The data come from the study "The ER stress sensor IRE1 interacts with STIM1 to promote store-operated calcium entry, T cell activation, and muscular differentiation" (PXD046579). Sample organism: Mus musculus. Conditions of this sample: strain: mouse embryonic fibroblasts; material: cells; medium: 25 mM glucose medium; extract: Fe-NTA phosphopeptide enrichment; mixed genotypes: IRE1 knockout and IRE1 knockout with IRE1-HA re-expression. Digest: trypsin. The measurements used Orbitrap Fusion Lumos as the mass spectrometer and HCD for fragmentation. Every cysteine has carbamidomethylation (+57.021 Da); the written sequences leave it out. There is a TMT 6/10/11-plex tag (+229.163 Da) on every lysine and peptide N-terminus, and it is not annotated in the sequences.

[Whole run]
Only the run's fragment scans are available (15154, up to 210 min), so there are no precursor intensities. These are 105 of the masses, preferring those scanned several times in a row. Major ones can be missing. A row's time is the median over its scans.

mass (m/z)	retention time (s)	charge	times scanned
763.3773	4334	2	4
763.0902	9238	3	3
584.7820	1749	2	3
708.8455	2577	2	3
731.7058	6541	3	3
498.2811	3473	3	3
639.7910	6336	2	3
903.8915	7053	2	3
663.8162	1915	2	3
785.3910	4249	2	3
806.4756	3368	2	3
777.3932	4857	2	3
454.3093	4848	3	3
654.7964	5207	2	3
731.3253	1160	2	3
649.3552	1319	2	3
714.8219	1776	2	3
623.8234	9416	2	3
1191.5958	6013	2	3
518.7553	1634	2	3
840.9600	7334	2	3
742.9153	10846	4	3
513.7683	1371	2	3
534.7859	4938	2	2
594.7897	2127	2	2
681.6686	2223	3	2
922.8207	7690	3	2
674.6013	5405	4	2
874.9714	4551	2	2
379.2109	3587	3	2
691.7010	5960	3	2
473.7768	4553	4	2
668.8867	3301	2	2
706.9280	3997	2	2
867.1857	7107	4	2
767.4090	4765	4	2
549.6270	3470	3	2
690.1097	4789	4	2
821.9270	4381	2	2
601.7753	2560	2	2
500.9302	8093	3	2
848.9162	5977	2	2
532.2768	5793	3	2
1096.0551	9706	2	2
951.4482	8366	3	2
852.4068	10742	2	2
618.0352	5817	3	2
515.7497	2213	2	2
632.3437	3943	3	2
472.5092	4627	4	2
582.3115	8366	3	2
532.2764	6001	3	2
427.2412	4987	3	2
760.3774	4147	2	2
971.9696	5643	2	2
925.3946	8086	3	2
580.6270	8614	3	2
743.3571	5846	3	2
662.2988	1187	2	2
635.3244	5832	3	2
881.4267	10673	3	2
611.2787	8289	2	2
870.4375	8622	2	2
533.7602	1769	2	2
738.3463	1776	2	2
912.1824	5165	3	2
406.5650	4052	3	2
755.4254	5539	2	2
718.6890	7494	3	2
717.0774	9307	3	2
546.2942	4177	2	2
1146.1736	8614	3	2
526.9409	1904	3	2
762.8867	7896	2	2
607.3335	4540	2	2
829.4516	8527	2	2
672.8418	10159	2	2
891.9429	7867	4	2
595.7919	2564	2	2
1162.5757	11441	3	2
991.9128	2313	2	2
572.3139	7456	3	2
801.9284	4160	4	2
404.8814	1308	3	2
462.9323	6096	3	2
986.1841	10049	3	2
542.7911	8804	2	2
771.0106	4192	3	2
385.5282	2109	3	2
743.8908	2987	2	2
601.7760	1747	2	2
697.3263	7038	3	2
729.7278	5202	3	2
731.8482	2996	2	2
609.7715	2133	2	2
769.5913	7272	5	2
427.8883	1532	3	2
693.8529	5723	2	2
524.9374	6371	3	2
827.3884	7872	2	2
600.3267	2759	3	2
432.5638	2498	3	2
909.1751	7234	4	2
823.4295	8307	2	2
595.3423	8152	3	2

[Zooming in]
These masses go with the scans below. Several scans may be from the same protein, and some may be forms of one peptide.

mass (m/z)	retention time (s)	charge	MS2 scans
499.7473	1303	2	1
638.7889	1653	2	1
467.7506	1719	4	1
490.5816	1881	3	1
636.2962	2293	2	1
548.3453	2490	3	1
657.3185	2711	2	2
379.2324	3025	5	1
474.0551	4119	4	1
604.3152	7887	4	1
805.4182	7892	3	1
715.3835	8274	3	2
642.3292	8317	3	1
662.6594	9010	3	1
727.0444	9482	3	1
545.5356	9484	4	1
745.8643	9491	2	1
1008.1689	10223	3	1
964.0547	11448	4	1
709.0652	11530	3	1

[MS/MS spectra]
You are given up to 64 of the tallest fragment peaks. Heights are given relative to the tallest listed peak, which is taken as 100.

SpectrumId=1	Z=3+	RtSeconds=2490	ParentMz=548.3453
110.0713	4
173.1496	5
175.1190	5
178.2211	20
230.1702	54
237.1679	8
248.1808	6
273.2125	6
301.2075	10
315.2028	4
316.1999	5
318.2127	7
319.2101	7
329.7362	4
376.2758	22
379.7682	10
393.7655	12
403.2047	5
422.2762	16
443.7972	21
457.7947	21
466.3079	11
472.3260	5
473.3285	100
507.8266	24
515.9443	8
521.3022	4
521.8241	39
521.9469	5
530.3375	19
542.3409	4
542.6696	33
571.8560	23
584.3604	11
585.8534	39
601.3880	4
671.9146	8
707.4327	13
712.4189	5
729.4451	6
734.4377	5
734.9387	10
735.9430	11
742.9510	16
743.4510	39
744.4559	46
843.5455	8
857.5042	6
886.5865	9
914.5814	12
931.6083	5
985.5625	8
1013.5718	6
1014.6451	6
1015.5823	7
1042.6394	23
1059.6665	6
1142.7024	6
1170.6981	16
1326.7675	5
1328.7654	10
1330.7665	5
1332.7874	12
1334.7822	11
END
Peak identities:
376.28  y1
473.33  y2
237.17  y2 2+
601.39  y3
729.45  y4
857.50  y6
985.56  y8
671.91  y9 2+
301.21  b1
329.74  b2 2+
393.77  b4 2+
843.55  b5
422.28  b5 2+
914.58  b6
457.79  b6 2+
1042.64  b7
521.82  b7 2+
1170.70  b8
585.85  b8 2+
584.36  y3-NH3
712.42  y4-NH3
273.21  a1
886.59  a6
1014.65  a7
1142.70  a8
542.34  prec-H2O 3+
542.67  prec-NH3 3+
230.17  whole tag
Best candidate: AKGAGAQQPK
Conf.: very high, 99%
Other possibilities: none in contention
Protein: Ribosomal RNA processing protein 1 homolog A (Rrp1, P56183)

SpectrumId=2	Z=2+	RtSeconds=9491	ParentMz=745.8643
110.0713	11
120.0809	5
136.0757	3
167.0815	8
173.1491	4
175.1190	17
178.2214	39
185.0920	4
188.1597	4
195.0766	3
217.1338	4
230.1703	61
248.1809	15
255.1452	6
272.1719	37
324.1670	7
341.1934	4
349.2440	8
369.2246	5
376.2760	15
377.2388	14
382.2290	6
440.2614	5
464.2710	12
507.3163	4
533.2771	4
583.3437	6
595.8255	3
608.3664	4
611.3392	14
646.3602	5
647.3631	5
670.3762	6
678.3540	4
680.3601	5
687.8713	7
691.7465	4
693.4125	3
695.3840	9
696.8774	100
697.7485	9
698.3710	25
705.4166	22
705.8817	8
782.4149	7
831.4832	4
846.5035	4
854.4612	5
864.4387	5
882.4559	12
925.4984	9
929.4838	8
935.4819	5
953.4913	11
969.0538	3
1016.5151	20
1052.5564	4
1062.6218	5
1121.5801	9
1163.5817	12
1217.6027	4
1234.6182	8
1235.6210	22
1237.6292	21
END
Peak identities:
175.12  y1
272.17  y2
377.24  b1
464.27  b2
611.34  b3
698.37  b4
882.46  b6
953.49  b7
1052.56  b8
255.15  y2-NH3
341.19  y3-H3PO4
440.26  y4-H3PO4
695.38  y7-H3PO4
782.41  y8-H3PO4
929.48  y9-H3PO4
1016.52  y10-H3PO4
680.36  b4-H2O
864.44  b6-H2O
935.48  b7-H2O
1121.58  b9-H3PO4
349.24  a1
583.34  a3
670.38  a4
854.46  a6
925.50  a7
696.88  prec-H3PO4 2+
167.08  internal SP-H2O
185.09  internal SP
120.08  F immonium
230.17  whole tag
Best candidate: FSFSPSAVS(ph)PR
Conf.: very high, 99%
Other possibilities: none in contention
Protein: Pleckstrin homology domain-containing family G member 3 (Plekhg3, Q4VAC9)

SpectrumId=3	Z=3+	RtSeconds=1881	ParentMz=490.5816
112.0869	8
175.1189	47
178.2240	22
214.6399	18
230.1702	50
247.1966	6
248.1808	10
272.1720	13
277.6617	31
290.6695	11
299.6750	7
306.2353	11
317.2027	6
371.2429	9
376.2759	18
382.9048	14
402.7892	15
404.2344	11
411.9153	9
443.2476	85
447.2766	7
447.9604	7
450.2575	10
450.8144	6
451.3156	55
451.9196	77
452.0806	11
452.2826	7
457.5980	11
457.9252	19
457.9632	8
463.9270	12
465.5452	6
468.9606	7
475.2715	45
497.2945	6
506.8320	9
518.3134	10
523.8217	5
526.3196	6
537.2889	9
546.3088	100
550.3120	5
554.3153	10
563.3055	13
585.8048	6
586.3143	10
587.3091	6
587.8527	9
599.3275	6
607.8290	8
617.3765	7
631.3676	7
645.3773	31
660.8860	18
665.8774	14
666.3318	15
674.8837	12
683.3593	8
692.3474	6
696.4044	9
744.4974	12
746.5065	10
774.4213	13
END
Peak identities:
175.12  y1
214.64  y3 2+
317.20  b1
404.23  b2
475.27  b3
546.31  b4
645.38  b5
774.42  b6
497.29  y4-H3PO4
299.68  y5-H3PO4 2+
599.33  b10-H3PO4 2+
447.28  a3
518.31  a4
457.93  prec-H3PO4 3+
112.09  R-NH3 immonium
230.17  whole tag
Best candidate: SSAAVETS(ph)PRR
Conf.: high, 95%
Other possibilities: none in contention
Protein: Pleckstrin homology domain-containing family G member 3 (Plekhg3, Q4VAC9)

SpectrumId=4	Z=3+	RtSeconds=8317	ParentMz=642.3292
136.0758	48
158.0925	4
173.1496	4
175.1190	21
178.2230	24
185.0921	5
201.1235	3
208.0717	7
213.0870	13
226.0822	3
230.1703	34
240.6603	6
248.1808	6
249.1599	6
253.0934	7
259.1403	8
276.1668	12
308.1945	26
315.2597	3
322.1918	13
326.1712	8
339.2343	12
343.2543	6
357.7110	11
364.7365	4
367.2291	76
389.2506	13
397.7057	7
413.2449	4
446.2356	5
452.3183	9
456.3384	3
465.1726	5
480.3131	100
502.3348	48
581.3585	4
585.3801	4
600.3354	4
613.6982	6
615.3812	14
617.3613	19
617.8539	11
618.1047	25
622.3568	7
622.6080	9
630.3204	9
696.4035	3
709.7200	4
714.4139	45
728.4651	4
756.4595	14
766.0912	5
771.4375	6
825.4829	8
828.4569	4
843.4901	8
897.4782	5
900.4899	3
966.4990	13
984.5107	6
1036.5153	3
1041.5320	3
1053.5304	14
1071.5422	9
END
Peak identities:
175.12  y1
276.17  y2
389.25  y3
502.33  y4
617.36  y5
714.41  y6
357.71  y6 2+
828.46  y7
367.23  b1
480.31  b2
240.66  b2 2+
322.19  b3 2+
756.46  b4
843.49  b5
158.09  y1-NH3
259.14  y2-NH3
600.34  y5-NH3
696.40  y6-H2O
897.48  y8-H3PO4
984.51  y9-H3PO4
1071.54  y10-H3PO4
825.48  b5-H2O
413.24  b5-H2O 2+
339.23  a1
452.32  a2
615.38  a3
728.47  a4
185.09  internal PD-CO
201.12  internal IS
213.09  internal PD
326.17  internal PDL
136.08  Y immonium
230.17  whole tag
Best candidate: HLYISSS(ph)NPDLITR
Conf.: high, 85%
Other possibilities: HLYISS(ph)SNPDLITR, very low, 10%
Protein: Tyrosine-protein phosphatase non-receptor type 21 (Ptpn21, Q62136)

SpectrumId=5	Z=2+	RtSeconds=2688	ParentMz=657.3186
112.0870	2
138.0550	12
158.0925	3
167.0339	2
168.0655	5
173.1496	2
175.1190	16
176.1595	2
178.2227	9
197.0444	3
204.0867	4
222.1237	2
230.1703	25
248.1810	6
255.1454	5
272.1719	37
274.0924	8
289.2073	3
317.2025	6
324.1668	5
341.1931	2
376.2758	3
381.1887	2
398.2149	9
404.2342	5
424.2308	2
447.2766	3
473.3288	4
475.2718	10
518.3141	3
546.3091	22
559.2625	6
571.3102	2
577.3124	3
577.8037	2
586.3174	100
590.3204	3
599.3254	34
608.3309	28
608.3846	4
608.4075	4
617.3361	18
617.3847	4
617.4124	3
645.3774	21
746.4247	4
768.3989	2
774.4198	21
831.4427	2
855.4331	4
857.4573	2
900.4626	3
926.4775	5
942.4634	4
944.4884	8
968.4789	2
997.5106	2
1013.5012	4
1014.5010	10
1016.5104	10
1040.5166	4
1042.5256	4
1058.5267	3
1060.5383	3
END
Compared with scan 3, the neutral mass is about 156.10 Da lighter. Recurring here: that scan's b1, b2, b3, b4, b5, b6 and y1.
Peak identities:
175.12  y1
272.17  y2
317.20  b1
404.23  b2
475.27  b3
546.31  b4
645.38  b5
774.42  b6
158.09  y1-NH3
255.15  y2-NH3
341.19  y3-H3PO4
857.46  b7-H2O
944.49  b8-H3PO4
289.21  a1
447.28  a3
518.31  a4
617.38  a5
746.42  a6
608.33  prec-H3PO4 2+
112.09  R-NH3 immonium
230.17  whole tag
Best candidate: SSAAVETS(ph)PR
Conf.: very high, 98%
Other possibilities: none in contention
Protein: Pleckstrin homology domain-containing family G member 3 (Plekhg3, Q4VAC9)

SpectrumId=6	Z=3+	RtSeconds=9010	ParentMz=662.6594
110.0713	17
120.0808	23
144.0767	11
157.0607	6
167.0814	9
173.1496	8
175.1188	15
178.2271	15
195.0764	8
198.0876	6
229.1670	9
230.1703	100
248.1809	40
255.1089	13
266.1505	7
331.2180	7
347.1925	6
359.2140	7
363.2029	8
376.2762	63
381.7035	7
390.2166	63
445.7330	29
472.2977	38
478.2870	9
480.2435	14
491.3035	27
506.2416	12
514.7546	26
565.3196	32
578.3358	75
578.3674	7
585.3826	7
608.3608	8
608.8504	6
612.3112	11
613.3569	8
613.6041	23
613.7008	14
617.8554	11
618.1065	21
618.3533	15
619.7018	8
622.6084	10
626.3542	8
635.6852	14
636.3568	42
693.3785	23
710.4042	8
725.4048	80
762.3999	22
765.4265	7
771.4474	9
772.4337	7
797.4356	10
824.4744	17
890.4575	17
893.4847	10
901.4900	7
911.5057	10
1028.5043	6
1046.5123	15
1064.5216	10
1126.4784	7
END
Peak identities:
376.28  y1
491.30  y2
578.34  y3
725.40  y4
363.20  y4 2+
824.47  y5
911.51  y6
331.22  b1
478.29  b2
565.32  b3
636.36  b4
693.38  b5
762.40  b6-H3PO4
890.46  b7-H3PO4
1064.52  b9-H3PO4
608.36  a4
120.08  F immonium
230.17  whole tag
Best candidate: TFSAGS(ph)QSSVFSDK
Conf.: very high, 99%
Other possibilities: none in contention
Protein: Tyrosine-protein phosphatase non-receptor type 21 (Ptpn21, Q62136)

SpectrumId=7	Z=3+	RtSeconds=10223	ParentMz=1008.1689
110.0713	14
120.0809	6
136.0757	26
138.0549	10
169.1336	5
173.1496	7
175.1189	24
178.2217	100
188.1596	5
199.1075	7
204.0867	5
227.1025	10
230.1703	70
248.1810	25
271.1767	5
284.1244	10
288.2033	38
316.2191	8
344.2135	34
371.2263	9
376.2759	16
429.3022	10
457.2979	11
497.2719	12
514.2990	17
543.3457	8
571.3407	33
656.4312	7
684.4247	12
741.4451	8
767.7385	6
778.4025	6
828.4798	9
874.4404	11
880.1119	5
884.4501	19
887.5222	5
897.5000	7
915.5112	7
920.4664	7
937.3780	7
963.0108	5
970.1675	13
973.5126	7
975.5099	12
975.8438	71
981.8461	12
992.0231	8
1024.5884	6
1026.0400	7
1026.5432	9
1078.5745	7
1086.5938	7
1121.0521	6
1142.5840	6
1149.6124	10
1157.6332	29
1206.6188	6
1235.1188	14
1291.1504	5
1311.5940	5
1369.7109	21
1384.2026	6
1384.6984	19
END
Peak identities:
175.12  y1
288.20  y2
514.30  y4
344.21  b1
457.30  b2
571.34  b3
684.42  b4
741.45  b5
828.48  b6
915.51  b7
1078.57  b8
1149.61  b9
778.40  b12 2+
884.45  b14 2+
1026.04  b17 2+
271.18  y2-NH3
497.27  y4-NH3
874.44  y7-H3PO4
973.51  y8-H3PO4
1086.59  y9-H3PO4
1157.63  y10-H3PO4
1369.71  y12-H3PO4
1121.05  y20-H3PO4 2+
1291.15  y23-H3PO4 2+
897.50  b7-H2O
316.22  a1
429.30  a2
543.35  a3
656.43  a4
975.51  prec-H3PO4 3+
199.11  internal PE-CO
227.10  internal PE
284.12  internal PDA
136.08  Y immonium
230.17  whole tag
1026.54  b17 2+ isotope
Best candidate: NLNIGSSYAYSRPDALVYS(ph)QPEIR
Conf.: very high, 99%
Other possibilities: none in contention
Protein: Tyrosine-protein phosphatase non-receptor type 21 (Ptpn21, Q62136)

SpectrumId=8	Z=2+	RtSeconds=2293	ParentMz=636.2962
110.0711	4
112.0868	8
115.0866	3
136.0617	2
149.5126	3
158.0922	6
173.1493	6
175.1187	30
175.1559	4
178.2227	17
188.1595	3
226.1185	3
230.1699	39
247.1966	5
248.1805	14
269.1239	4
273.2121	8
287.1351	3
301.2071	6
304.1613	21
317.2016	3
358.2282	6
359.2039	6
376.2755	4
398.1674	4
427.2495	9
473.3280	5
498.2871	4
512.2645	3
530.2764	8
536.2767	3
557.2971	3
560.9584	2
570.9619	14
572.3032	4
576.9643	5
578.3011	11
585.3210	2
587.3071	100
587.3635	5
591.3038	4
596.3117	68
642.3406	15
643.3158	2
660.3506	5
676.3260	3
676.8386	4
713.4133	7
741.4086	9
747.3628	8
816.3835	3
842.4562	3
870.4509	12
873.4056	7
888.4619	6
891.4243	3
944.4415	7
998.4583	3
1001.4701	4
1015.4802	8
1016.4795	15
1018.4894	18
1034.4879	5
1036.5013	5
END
Peak identities:
175.12  y1
304.16  y2
676.33  y6
747.36  y7
301.21  b1
358.23  b2
158.09  y1-NH3
287.14  y2-NH3
816.38  y8-H3PO4
873.41  y9-H3PO4
427.25  b3-H3PO4
498.29  b4-H3PO4
585.32  b5-H3PO4
642.34  b6-H3PO4
741.41  b7-H3PO4
870.45  b8-H3PO4
273.21  a1
587.31  prec-H3PO4 2+
112.09  R-NH3 immonium
230.17  whole tag
Best candidate: AGS(ph)ASGVEER
Conf.: very high, 99%
Other possibilities: none in contention
Protein: ADP-ribosylation factor-like protein 6-interacting protein 4 (Arl6ip4, Q9JM93)

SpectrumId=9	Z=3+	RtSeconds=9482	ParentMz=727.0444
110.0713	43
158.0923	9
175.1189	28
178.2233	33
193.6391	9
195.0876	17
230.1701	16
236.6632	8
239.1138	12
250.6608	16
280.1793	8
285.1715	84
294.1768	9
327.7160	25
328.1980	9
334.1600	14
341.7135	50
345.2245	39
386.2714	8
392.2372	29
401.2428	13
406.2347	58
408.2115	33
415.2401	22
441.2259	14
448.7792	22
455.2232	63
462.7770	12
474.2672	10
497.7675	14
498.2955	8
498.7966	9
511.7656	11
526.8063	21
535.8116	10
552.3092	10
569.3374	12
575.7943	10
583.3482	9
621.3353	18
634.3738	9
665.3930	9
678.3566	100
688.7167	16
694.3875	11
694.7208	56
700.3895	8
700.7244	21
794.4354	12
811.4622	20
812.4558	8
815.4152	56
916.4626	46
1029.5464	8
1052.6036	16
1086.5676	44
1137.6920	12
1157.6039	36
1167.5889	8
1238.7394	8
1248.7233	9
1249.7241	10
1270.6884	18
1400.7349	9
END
Peak identities:
175.12  y1
345.22  y3
474.27  y4
621.34  y5
678.36  y6
815.42  y7
408.21  y7 2+
916.46  y8
1029.55  y9
1086.57  y10
1157.60  y11
1270.69  y12
386.27  b1
193.64  b1 2+
250.66  b2 2+
334.16  b3 2+
455.22  b5 2+
511.77  b6 2+
575.79  b8 2+
158.09  y1-NH3
328.20  y3-NH3
569.34  b3-H3PO4
285.17  b3-H3PO4 2+
341.71  b4-H3PO4 2+
811.46  b5-H3PO4
406.23  b5-H3PO4 2+
462.78  b6-H3PO4 2+
498.30  b7-H3PO4 2+
1052.60  b8-H3PO4
526.81  b8-H3PO4 2+
583.35  b9-H3PO4 2+
694.39  prec-H3PO4 3+
195.09  internal HG
239.11  internal TH
110.07  H immonium
230.17  whole tag
498.80  b7-H3PO4 2+ isotope
Best candidate: RNS(ph)IEIAGLTHGFEGLR
Conf.: very high, 99%
Other possibilities: none in contention
Protein: Tyrosine-protein phosphatase non-receptor type 21 (Ptpn21, Q62136)

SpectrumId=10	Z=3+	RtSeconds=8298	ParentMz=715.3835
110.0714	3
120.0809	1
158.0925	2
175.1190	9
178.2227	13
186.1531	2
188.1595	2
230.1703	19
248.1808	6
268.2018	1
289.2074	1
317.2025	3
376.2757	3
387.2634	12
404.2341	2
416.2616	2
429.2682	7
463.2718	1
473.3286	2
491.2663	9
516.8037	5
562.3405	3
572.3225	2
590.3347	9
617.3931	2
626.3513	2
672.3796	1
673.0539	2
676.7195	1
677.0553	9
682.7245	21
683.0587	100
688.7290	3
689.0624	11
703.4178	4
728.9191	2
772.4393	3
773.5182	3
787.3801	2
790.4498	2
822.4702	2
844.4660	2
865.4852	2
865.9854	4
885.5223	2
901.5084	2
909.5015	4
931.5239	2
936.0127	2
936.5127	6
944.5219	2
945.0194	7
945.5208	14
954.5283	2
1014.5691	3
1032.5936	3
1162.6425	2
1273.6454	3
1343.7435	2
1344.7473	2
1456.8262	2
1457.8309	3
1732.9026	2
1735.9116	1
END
Peak identities:
175.12  y1
416.26  y4
773.52  y5
387.26  y5 2+
1032.59  y8
516.80  y8 2+
317.20  b1
404.23  b2
491.27  b3
590.33  b4
703.42  b5
158.09  y1-NH3
1343.74  y11-H3PO4
672.38  y11-H3PO4 2+
1456.83  y12-H3PO4
728.92  y12-H3PO4 2+
865.49  y15-H3PO4 2+
572.32  b4-H2O
772.44  b6-H3PO4
885.52  b7-H3PO4
1014.57  b8-H3PO4
1273.65  b11-H3PO4
844.47  b13-H3PO4 2+
289.21  a1
463.27  a3
562.34  a4
682.72  prec-H3PO4 3+
230.17  whole tag
865.99  y15-H3PO4 2+ isotope
1344.75  y11-H3PO4 isotope
1457.83  y12-H3PO4 isotope
Best candidate: SSSVLS(ph)LEGSDKGLAR
Conf.: very high, 98%
Other possibilities: none in contention
Protein: Pleckstrin homology domain-containing family G member 3 (Plekhg3, Q4VAC9)

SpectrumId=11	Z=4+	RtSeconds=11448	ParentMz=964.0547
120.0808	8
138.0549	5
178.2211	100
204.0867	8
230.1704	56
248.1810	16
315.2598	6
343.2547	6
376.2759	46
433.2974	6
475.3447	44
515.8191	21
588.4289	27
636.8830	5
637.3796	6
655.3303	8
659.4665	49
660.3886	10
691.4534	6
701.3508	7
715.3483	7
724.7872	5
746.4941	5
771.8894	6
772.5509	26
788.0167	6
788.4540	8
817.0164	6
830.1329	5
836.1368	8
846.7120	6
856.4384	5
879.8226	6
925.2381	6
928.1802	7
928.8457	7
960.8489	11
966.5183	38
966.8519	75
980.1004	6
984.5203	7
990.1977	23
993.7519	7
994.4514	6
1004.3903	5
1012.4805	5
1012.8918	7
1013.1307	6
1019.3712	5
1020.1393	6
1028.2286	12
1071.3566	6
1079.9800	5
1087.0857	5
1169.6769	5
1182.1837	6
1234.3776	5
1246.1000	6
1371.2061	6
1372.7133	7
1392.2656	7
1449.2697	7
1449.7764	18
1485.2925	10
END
Peak identities:
376.28  y1
475.34  y2
588.43  y3
659.47  y4
772.55  y5
343.25  b1
515.82  b5 2+
636.88  b7 2+
836.14  b17 3+
928.18  b19 3+
1449.27  b20 2+
966.52  b20 3+
990.20  b21 3+
315.26  a1
120.08  F immonium
230.17  whole tag
637.38  b7 2+ isotope
966.85  b20 3+ isotope
1449.78  b20 2+ isotope
Best candidate: ISQKDIEQSIKSETSGSFEDALLAIVK
Conf.: high, 90%
Other possibilities: none in contention
Protein: Annexin A4 (Anxa4, P97429)

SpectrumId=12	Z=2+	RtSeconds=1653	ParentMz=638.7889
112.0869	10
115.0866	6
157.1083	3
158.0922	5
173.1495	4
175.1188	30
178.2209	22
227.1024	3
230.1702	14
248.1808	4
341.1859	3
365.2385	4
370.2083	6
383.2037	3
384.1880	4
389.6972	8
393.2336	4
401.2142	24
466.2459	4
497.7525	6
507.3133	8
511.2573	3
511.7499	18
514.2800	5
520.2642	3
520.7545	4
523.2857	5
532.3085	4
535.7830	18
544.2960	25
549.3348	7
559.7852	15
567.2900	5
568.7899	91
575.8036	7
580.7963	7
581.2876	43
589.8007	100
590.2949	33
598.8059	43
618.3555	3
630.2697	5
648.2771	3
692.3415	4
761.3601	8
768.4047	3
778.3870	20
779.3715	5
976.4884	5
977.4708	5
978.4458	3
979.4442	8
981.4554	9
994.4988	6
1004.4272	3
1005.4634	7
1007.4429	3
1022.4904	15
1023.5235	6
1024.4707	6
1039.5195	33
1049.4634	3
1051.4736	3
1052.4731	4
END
Peak identities:
175.12  y1
401.21  y3
393.23  b1
549.33  b2
157.11  y1-H2O
158.09  y1-NH3
383.20  y3-H2O
384.19  y3-NH3
532.31  b2-NH3
692.34  b3-NH3
778.39  b4-H3PO4
389.70  b4-H3PO4 2+
365.24  a1
589.80  prec-H3PO4 2+
630.27  prec-NH3 2+
112.09  R-NH3 immonium
230.17  whole tag
Best candidate: YRCS(ph)PER
Conf.: high, 90%
Other possibilities: none in contention
Protein: Pleckstrin homology domain-containing family G member 3 (Plekhg3, Q4VAC9)

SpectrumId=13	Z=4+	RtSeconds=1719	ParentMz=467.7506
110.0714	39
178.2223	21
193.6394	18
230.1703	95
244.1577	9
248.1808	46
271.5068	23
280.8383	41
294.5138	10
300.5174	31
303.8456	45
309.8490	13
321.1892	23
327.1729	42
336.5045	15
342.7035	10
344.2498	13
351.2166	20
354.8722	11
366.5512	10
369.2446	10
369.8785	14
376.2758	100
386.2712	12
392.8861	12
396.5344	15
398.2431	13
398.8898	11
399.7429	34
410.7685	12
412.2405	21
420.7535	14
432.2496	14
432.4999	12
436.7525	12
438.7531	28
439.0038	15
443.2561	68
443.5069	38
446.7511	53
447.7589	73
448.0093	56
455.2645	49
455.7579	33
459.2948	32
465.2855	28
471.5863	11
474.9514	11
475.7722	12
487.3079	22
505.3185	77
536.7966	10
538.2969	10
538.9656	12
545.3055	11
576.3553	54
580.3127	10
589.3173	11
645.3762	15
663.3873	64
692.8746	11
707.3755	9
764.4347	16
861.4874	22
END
Peak identities:
376.28  y1
505.32  y2
576.36  y3
663.39  y4
764.43  y5
861.49  y6
386.27  b1
193.64  b1 2+
342.70  b4 2+
420.75  b5 2+
280.84  b5 3+
336.50  b6 3+
487.31  y2-H2O
244.16  y2-H2O 2+
645.38  y4-H2O
692.87  y11-H3PO4 2+
412.24  b5-NH3 2+
455.26  b6-H3PO4 2+
443.26  prec-H3PO4 4+
230.17  whole tag
443.51  prec-H3PO4 4+ isotope
Best candidate: RPSNRS(ph)PTSAEK
Conf.: very high, 99%
Other possibilities: none in contention
Protein: Pleckstrin homology domain-containing family G member 3 (Plekhg3, Q4VAC9)

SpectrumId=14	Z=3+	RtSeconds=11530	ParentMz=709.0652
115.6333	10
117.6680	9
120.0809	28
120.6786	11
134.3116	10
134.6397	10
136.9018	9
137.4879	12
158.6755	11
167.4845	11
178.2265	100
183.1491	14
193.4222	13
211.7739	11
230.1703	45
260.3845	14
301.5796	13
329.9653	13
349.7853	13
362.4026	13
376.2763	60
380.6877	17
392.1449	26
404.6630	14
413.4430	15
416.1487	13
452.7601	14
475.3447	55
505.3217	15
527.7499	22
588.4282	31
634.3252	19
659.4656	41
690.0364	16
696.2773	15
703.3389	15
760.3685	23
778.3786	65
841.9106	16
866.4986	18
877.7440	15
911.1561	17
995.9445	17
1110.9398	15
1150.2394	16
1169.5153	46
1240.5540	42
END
Compared with scan 11, the neutral mass is about 1728.02 Da lighter. The peaks in common include scan 11's y1, y2, y3 and y4.
Peak identities:
376.28  y1
475.34  y2
588.43  y3
659.47  y4
634.33  b4
778.38  b6
1169.52  b9
1240.55  b10
760.37  b6-H2O
392.14  internal FED
120.08  F immonium
230.17  whole tag
Best candidate: SETSGSFEDALLAIVK
Conf.: very high, 99%
Other possibilities: none in contention
Protein: Annexin A4 (Anxa4, P97429)

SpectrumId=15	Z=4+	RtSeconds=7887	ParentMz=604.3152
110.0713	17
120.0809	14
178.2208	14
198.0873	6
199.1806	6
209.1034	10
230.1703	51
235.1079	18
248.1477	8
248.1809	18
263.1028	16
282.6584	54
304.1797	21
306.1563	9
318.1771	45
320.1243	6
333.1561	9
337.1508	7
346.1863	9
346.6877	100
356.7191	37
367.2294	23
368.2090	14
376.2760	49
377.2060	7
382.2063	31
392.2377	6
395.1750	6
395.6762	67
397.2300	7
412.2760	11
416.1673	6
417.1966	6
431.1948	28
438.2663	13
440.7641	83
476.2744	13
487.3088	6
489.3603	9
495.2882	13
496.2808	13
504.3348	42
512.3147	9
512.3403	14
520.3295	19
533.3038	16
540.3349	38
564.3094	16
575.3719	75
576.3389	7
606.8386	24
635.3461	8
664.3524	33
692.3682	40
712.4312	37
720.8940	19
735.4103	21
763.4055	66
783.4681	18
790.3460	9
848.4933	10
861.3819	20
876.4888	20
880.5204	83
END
Peak identities:
376.28  y1
504.33  y2
575.37  y3
712.43  y4
356.72  y4 2+
783.47  y5
392.24  y5 2+
880.52  y6
440.76  y6 2+
533.30  y8 2+
606.84  y9 2+
664.35  y10 2+
720.89  y11 2+
367.23  b1
438.27  b2
495.29  b3
248.15  b3 2+
790.35  b6
395.68  b6 2+
861.38  b7
431.19  b7 2+
487.31  y2-NH3
496.28  y7-NH3 2+
564.31  b4-H3PO4
282.66  b4-H3PO4 2+
635.35  b5-H3PO4
318.18  b5-H3PO4 2+
692.37  b6-H3PO4
346.69  b6-H3PO4 2+
763.41  b7-H3PO4
382.21  b7-H3PO4 2+
876.49  b8-H3PO4
209.10  internal AH
235.11  internal DF-CO
263.10  internal DF
306.16  internal PAH
320.12  internal DFG
333.16  internal FGQ
110.07  H immonium
120.08  F immonium
230.17  whole tag
Best candidate: HAGS(ph)AGALLDFGQPAHAQK
Conf.: very high, 99%
Other possibilities: none in contention
Protein: Pleckstrin homology domain-containing family G member 3 (Plekhg3, Q4VAC9)

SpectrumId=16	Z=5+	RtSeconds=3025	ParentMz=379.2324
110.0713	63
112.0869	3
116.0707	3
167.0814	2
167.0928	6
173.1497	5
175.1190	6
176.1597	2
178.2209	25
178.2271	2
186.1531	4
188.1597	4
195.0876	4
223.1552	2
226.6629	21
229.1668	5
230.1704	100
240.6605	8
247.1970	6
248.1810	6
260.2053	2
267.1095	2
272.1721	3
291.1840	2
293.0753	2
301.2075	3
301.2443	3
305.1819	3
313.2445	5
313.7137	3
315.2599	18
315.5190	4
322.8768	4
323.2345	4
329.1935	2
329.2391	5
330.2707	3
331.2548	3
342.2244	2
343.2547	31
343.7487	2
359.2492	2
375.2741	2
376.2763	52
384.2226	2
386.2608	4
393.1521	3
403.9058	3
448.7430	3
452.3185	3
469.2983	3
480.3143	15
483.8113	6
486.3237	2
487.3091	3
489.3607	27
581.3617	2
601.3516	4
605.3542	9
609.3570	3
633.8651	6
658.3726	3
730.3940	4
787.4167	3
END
Peak identities:
376.28  y1
489.36  y2
313.71  y3 2+
342.22  y4 2+
343.25  b1
480.31  b2
240.66  b2 2+
609.36  b3
305.18  b3 2+
483.81  b4 2+
322.88  b4 3+
605.35  b6 2+
403.91  b6 3+
633.87  b7 2+
359.25  y1-NH3
315.26  a1
452.32  a2
581.36  a3
167.09  internal GH-CO
195.09  internal GH
267.11  internal HE
469.30  internal EK-H2O
486.32  internal KQ
487.31  internal EK
601.35  internal KQD
658.37  internal KQDG
730.39  internal EKQD
110.07  H immonium
230.17  whole tag
Best candidate: IHEKQDGHIK
Conf.: very high, 99%
Other possibilities: none in contention
Protein: Signal peptidase complex catalytic subunit SEC11A (Sec11a, Q9R0P6)

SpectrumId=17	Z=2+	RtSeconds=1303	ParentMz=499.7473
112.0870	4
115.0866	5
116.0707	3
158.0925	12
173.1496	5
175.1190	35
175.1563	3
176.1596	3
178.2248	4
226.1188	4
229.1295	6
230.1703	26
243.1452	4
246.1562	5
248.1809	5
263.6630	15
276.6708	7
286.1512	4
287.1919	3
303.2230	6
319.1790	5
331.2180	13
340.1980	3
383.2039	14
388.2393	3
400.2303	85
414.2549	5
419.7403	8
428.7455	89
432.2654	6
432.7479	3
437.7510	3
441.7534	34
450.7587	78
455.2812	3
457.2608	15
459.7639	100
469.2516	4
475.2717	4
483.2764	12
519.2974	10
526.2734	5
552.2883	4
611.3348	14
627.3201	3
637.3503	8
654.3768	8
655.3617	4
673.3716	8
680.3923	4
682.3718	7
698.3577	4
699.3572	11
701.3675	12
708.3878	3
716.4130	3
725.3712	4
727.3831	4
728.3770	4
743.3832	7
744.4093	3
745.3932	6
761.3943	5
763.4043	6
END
Peak identities:
175.12  y1
246.16  y2
400.23  y4
331.22  b1
432.27  b2
158.09  y1-NH3
229.13  y2-NH3
286.15  y3-NH3
383.20  y4-NH3
469.25  y5-H3PO4
414.25  b2-H2O
655.36  b5-H3PO4
303.22  a1
450.76  prec-H3PO4 2+
226.12  internal PGA
112.09  R-NH3 immonium
230.17  whole tag
Best candidate: TTS(ph)PGAR
Conf.: very high, 99%
Other possibilities: none in contention
Protein: Pleckstrin homology domain-containing family G member 3 (Plekhg3, Q4VAC9)

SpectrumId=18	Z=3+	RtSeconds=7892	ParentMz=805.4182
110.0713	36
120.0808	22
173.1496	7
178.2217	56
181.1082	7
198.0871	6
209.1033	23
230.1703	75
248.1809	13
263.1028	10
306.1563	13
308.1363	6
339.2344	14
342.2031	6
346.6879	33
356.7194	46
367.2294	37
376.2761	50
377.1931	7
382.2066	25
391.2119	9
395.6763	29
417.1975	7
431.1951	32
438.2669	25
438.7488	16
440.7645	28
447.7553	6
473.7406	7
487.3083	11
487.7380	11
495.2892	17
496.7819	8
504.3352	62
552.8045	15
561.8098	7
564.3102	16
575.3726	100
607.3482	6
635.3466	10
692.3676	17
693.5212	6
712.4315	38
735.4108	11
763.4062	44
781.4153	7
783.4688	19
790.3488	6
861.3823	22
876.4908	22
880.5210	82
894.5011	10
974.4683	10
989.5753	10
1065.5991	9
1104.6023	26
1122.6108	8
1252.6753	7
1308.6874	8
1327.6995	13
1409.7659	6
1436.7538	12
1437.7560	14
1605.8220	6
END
The same neutral mass as scan 15, at another charge and at about the same time. Shared peaks include that scan's y1, y2, y3, y4, y4 2+, y5, y6 and y6 2+.
Peak identities:
376.28  y1
504.34  y2
575.37  y3
712.43  y4
356.72  y4 2+
783.47  y5
880.52  y6
440.76  y6 2+
1065.60  y8
1327.70  y10
367.23  b1
438.27  b2
495.29  b3
790.35  b6
395.68  b6 2+
861.38  b7
431.20  b7 2+
974.47  b8
487.74  b8 2+
487.31  y2-NH3
564.31  b4-H3PO4
635.35  b5-H3PO4
692.37  b6-H3PO4
346.69  b6-H3PO4 2+
763.41  b7-H3PO4
382.21  b7-H3PO4 2+
876.49  b8-H3PO4
438.75  b8-H3PO4 2+
989.58  b9-H3PO4
1104.60  b10-H3PO4
552.80  b10-H3PO4 2+
1308.69  b12-H3PO4
1436.75  b13-H3PO4
339.23  a1
181.11  internal AH-CO
209.10  internal AH
263.10  internal DF
306.16  internal PAH
342.20  internal LLD
377.19  internal PAHA
110.07  H immonium
120.08  F immonium
230.17  whole tag
1437.76  b13-H3PO4 isotope
Best candidate: HAGS(ph)AGALLDFGQPAHAQK
Conf.: very high, 99%
Other possibilities: none in contention
Protein: Pleckstrin homology domain-containing family G member 3 (Plekhg3, Q4VAC9)

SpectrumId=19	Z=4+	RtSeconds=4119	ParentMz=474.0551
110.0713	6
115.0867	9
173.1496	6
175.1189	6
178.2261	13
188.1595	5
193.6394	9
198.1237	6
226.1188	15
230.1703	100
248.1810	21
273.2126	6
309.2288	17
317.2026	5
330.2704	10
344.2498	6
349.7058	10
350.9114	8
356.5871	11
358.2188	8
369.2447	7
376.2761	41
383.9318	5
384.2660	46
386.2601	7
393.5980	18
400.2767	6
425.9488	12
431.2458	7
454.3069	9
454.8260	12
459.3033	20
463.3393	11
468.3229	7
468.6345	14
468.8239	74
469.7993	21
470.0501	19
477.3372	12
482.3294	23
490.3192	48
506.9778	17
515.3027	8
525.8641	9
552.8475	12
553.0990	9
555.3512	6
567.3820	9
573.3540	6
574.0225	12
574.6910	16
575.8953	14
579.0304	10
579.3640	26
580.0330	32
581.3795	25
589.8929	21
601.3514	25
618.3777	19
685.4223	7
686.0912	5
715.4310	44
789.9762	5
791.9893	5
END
Peak identities:
376.28  y1
490.32  y2
618.38  y3
715.43  y4
358.22  y4 2+
193.64  b1 2+
477.34  b4 2+
525.86  b5 2+
350.91  b5 3+
589.89  b6 2+
393.60  b6 3+
425.95  b7 3+
468.63  b8 3+
601.35  y3-NH3
349.71  y4-NH3 2+
482.33  b2-NH3
468.82  b4-NH3 2+
581.38  b6-NH3 2+
469.80  prec-NH3 4+
198.12  internal PQ-CO
226.12  internal PQ
230.17  whole tag
470.05  prec-NH3 4+ isotope
Best candidate: RLPKPQPQNK
Conf.: very high, 99%
Other possibilities: none in contention
Protein: Ribosomal RNA processing protein 1 homolog A (Rrp1, P56183)

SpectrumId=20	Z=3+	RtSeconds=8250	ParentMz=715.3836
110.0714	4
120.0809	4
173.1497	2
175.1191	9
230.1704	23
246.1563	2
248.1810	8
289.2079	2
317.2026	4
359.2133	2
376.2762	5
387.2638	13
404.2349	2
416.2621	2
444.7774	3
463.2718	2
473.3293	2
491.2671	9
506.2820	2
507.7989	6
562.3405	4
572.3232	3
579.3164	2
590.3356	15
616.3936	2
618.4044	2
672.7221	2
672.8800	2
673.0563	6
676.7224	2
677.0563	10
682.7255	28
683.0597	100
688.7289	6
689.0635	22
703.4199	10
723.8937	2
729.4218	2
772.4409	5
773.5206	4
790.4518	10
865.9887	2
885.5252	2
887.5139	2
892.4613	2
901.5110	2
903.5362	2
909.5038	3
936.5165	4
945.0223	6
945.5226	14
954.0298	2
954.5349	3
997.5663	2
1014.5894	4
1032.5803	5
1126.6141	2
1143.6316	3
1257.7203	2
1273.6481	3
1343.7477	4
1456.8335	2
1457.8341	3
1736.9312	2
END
The same precursor as scan 10. A modification may sit on another residue here, which would move the fragments between the two sites. Recurring here: scan 10's b2, b3, b4, b5, y1, y4, y5 and y5 2+.
Peak identities:
175.12  y1
246.16  y2
416.26  y4
773.52  y5
387.26  y5 2+
444.78  y6 2+
317.20  b1
404.23  b2
491.27  b3
590.34  b4
703.42  b5
790.45  b6
903.54  b7
1032.58  b8
1014.59  y8-H3PO4
507.80  y8-H3PO4 2+
1143.63  y9-H3PO4
1343.75  y11-H3PO4
1456.83  y12-H3PO4
572.32  b4-H2O
772.44  b6-H2O
885.53  b7-H2O
1273.65  b11-H3PO4
289.21  a1
463.27  a3
562.34  a4
682.73  prec-H3PO4 3+
230.17  whole tag
1457.83  y12-H3PO4 isotope
Best candidate: SSSVLSLEGS(ph)DKGLAR
Conf.: very high, 99%
Other possibilities: none in contention
Protein: Pleckstrin homology domain-containing family G member 3 (Plekhg3, Q4VAC9)

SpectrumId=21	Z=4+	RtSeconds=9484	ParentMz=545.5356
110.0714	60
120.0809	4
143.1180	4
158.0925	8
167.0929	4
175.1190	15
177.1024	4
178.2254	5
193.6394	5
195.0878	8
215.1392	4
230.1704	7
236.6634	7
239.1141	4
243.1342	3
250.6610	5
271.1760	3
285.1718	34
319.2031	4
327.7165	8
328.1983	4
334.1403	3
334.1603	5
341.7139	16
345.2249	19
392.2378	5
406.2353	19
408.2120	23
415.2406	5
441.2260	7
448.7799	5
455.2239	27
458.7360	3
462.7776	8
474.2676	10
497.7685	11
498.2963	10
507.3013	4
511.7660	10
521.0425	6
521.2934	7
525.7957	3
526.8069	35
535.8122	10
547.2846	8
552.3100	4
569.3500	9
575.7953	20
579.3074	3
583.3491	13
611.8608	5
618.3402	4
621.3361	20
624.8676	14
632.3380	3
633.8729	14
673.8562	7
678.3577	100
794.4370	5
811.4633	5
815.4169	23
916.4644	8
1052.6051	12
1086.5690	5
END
The same neutral mass as scan 9, at another charge and at about the same time. Shared peaks include scan 9's y3, y4, y5, y6, y7, y7 2+, y8 and y10.
Peak identities:
175.12  y1
345.22  y3
474.27  y4
621.34  y5
678.36  y6
815.42  y7
408.21  y7 2+
916.46  y8
458.74  y8 2+
1086.57  y10
579.31  y11 2+
193.64  b1 2+
250.66  b2 2+
334.16  b3 2+
455.22  b5 2+
511.77  b6 2+
547.28  b7 2+
575.80  b8 2+
632.34  b9 2+
158.09  y1-NH3
271.18  y2-NH3
328.20  y3-NH3
285.17  b3-H3PO4 2+
341.71  b4-H3PO4 2+
811.46  b5-H3PO4
406.24  b5-H3PO4 2+
462.78  b6-H3PO4 2+
498.30  b7-H3PO4 2+
1052.61  b8-H3PO4
526.81  b8-H3PO4 2+
583.35  b9-H3PO4 2+
633.87  b10-H3PO4 2+
673.86  b10-H2O 2+
521.04  prec-H3PO4 4+
167.09  internal HG-CO
195.09  internal HG
215.14  internal LT
239.11  internal TH
243.13  internal IE
334.14  internal GFE
110.07  H immonium
120.08  F immonium
230.17  whole tag
521.29  prec-H3PO4 4+ isotope
Best candidate: RNS(ph)IEIAGLTHGFEGLR
Conf.: very high, 99%
Other possibilities: none in contention
Protein: Tyrosine-protein phosphatase non-receptor type 21 (Ptpn21, Q62136)

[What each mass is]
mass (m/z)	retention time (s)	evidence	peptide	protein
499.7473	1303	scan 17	TTS(ph)PGAR	Plekhg3
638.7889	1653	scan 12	YRCS(ph)PER	Plekhg3
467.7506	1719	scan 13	RPSNRS(ph)PTSAEK	Plekhg3
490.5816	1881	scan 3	SSAAVETS(ph)PRR	Plekhg3
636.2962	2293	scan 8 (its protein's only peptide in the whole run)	AGS(ph)ASGVEER	Arl6ip4 (rests on one peptide)
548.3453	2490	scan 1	AKGAGAQQPK	Rrp1
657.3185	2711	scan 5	SSAAVETS(ph)PR	Plekhg3
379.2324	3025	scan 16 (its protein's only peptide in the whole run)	IHEKQDGHIK	Sec11a (rests on one peptide)
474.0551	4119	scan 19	RLPKPQPQNK	Rrp1
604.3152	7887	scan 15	HAGS(ph)AGALLDFGQPAHAQK	Plekhg3
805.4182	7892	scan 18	HAGS(ph)AGALLDFGQPAHAQK	Plekhg3
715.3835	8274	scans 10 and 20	SSSVLSLEGS(ph)DKGLAR	Plekhg3
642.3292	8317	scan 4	HLYISSS(ph)NPDLITR (site uncertain)	Ptpn21
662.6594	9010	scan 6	TFSAGS(ph)QSSVFSDK	Ptpn21
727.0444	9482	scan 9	RNS(ph)IEIAGLTHGFEGLR	Ptpn21
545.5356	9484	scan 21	RNS(ph)IEIAGLTHGFEGLR	Ptpn21
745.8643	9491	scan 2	FSFSPSAVS(ph)PR	Plekhg3
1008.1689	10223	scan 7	NLNIGSSYAYSRPDALVYS(ph)QPEIR	Ptpn21
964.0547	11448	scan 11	ISQKDIEQSIKSETSGSFEDALLAIVK	Anxa4
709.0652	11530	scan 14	SETSGSFEDALLAIVK	Anxa4

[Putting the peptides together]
- Scans 1 and 19: 2 peptides of Ribosomal RNA processing protein 1 homolog A (Rrp1, P56183). These scans cover residues 421-430 and 475-484 of its 494 residues.
- Scans 2, 3, 5, 10, 12, 13, 15, 17, 18 and 20: 8 peptides of Pleckstrin homology domain-containing family G member 3 (Plekhg3, Q4VAC9). These scans cover residues 420-426, 499-517, 601-612, 757-772 and 1122-1150 of its 1341 residues.
- Scans 4, 6, 7, 9 and 21: 4 peptides of Tyrosine-protein phosphatase non-receptor type 21 (Ptpn21, Q62136). These scans cover residues 474-497, 584-597, 635-651 and 668-681 of its 1176 residues.
- Scans 11 and 14: 2 peptides of Annexin A4 (Anxa4, P97429). These scans cover residues 215-241 of its 319 residues.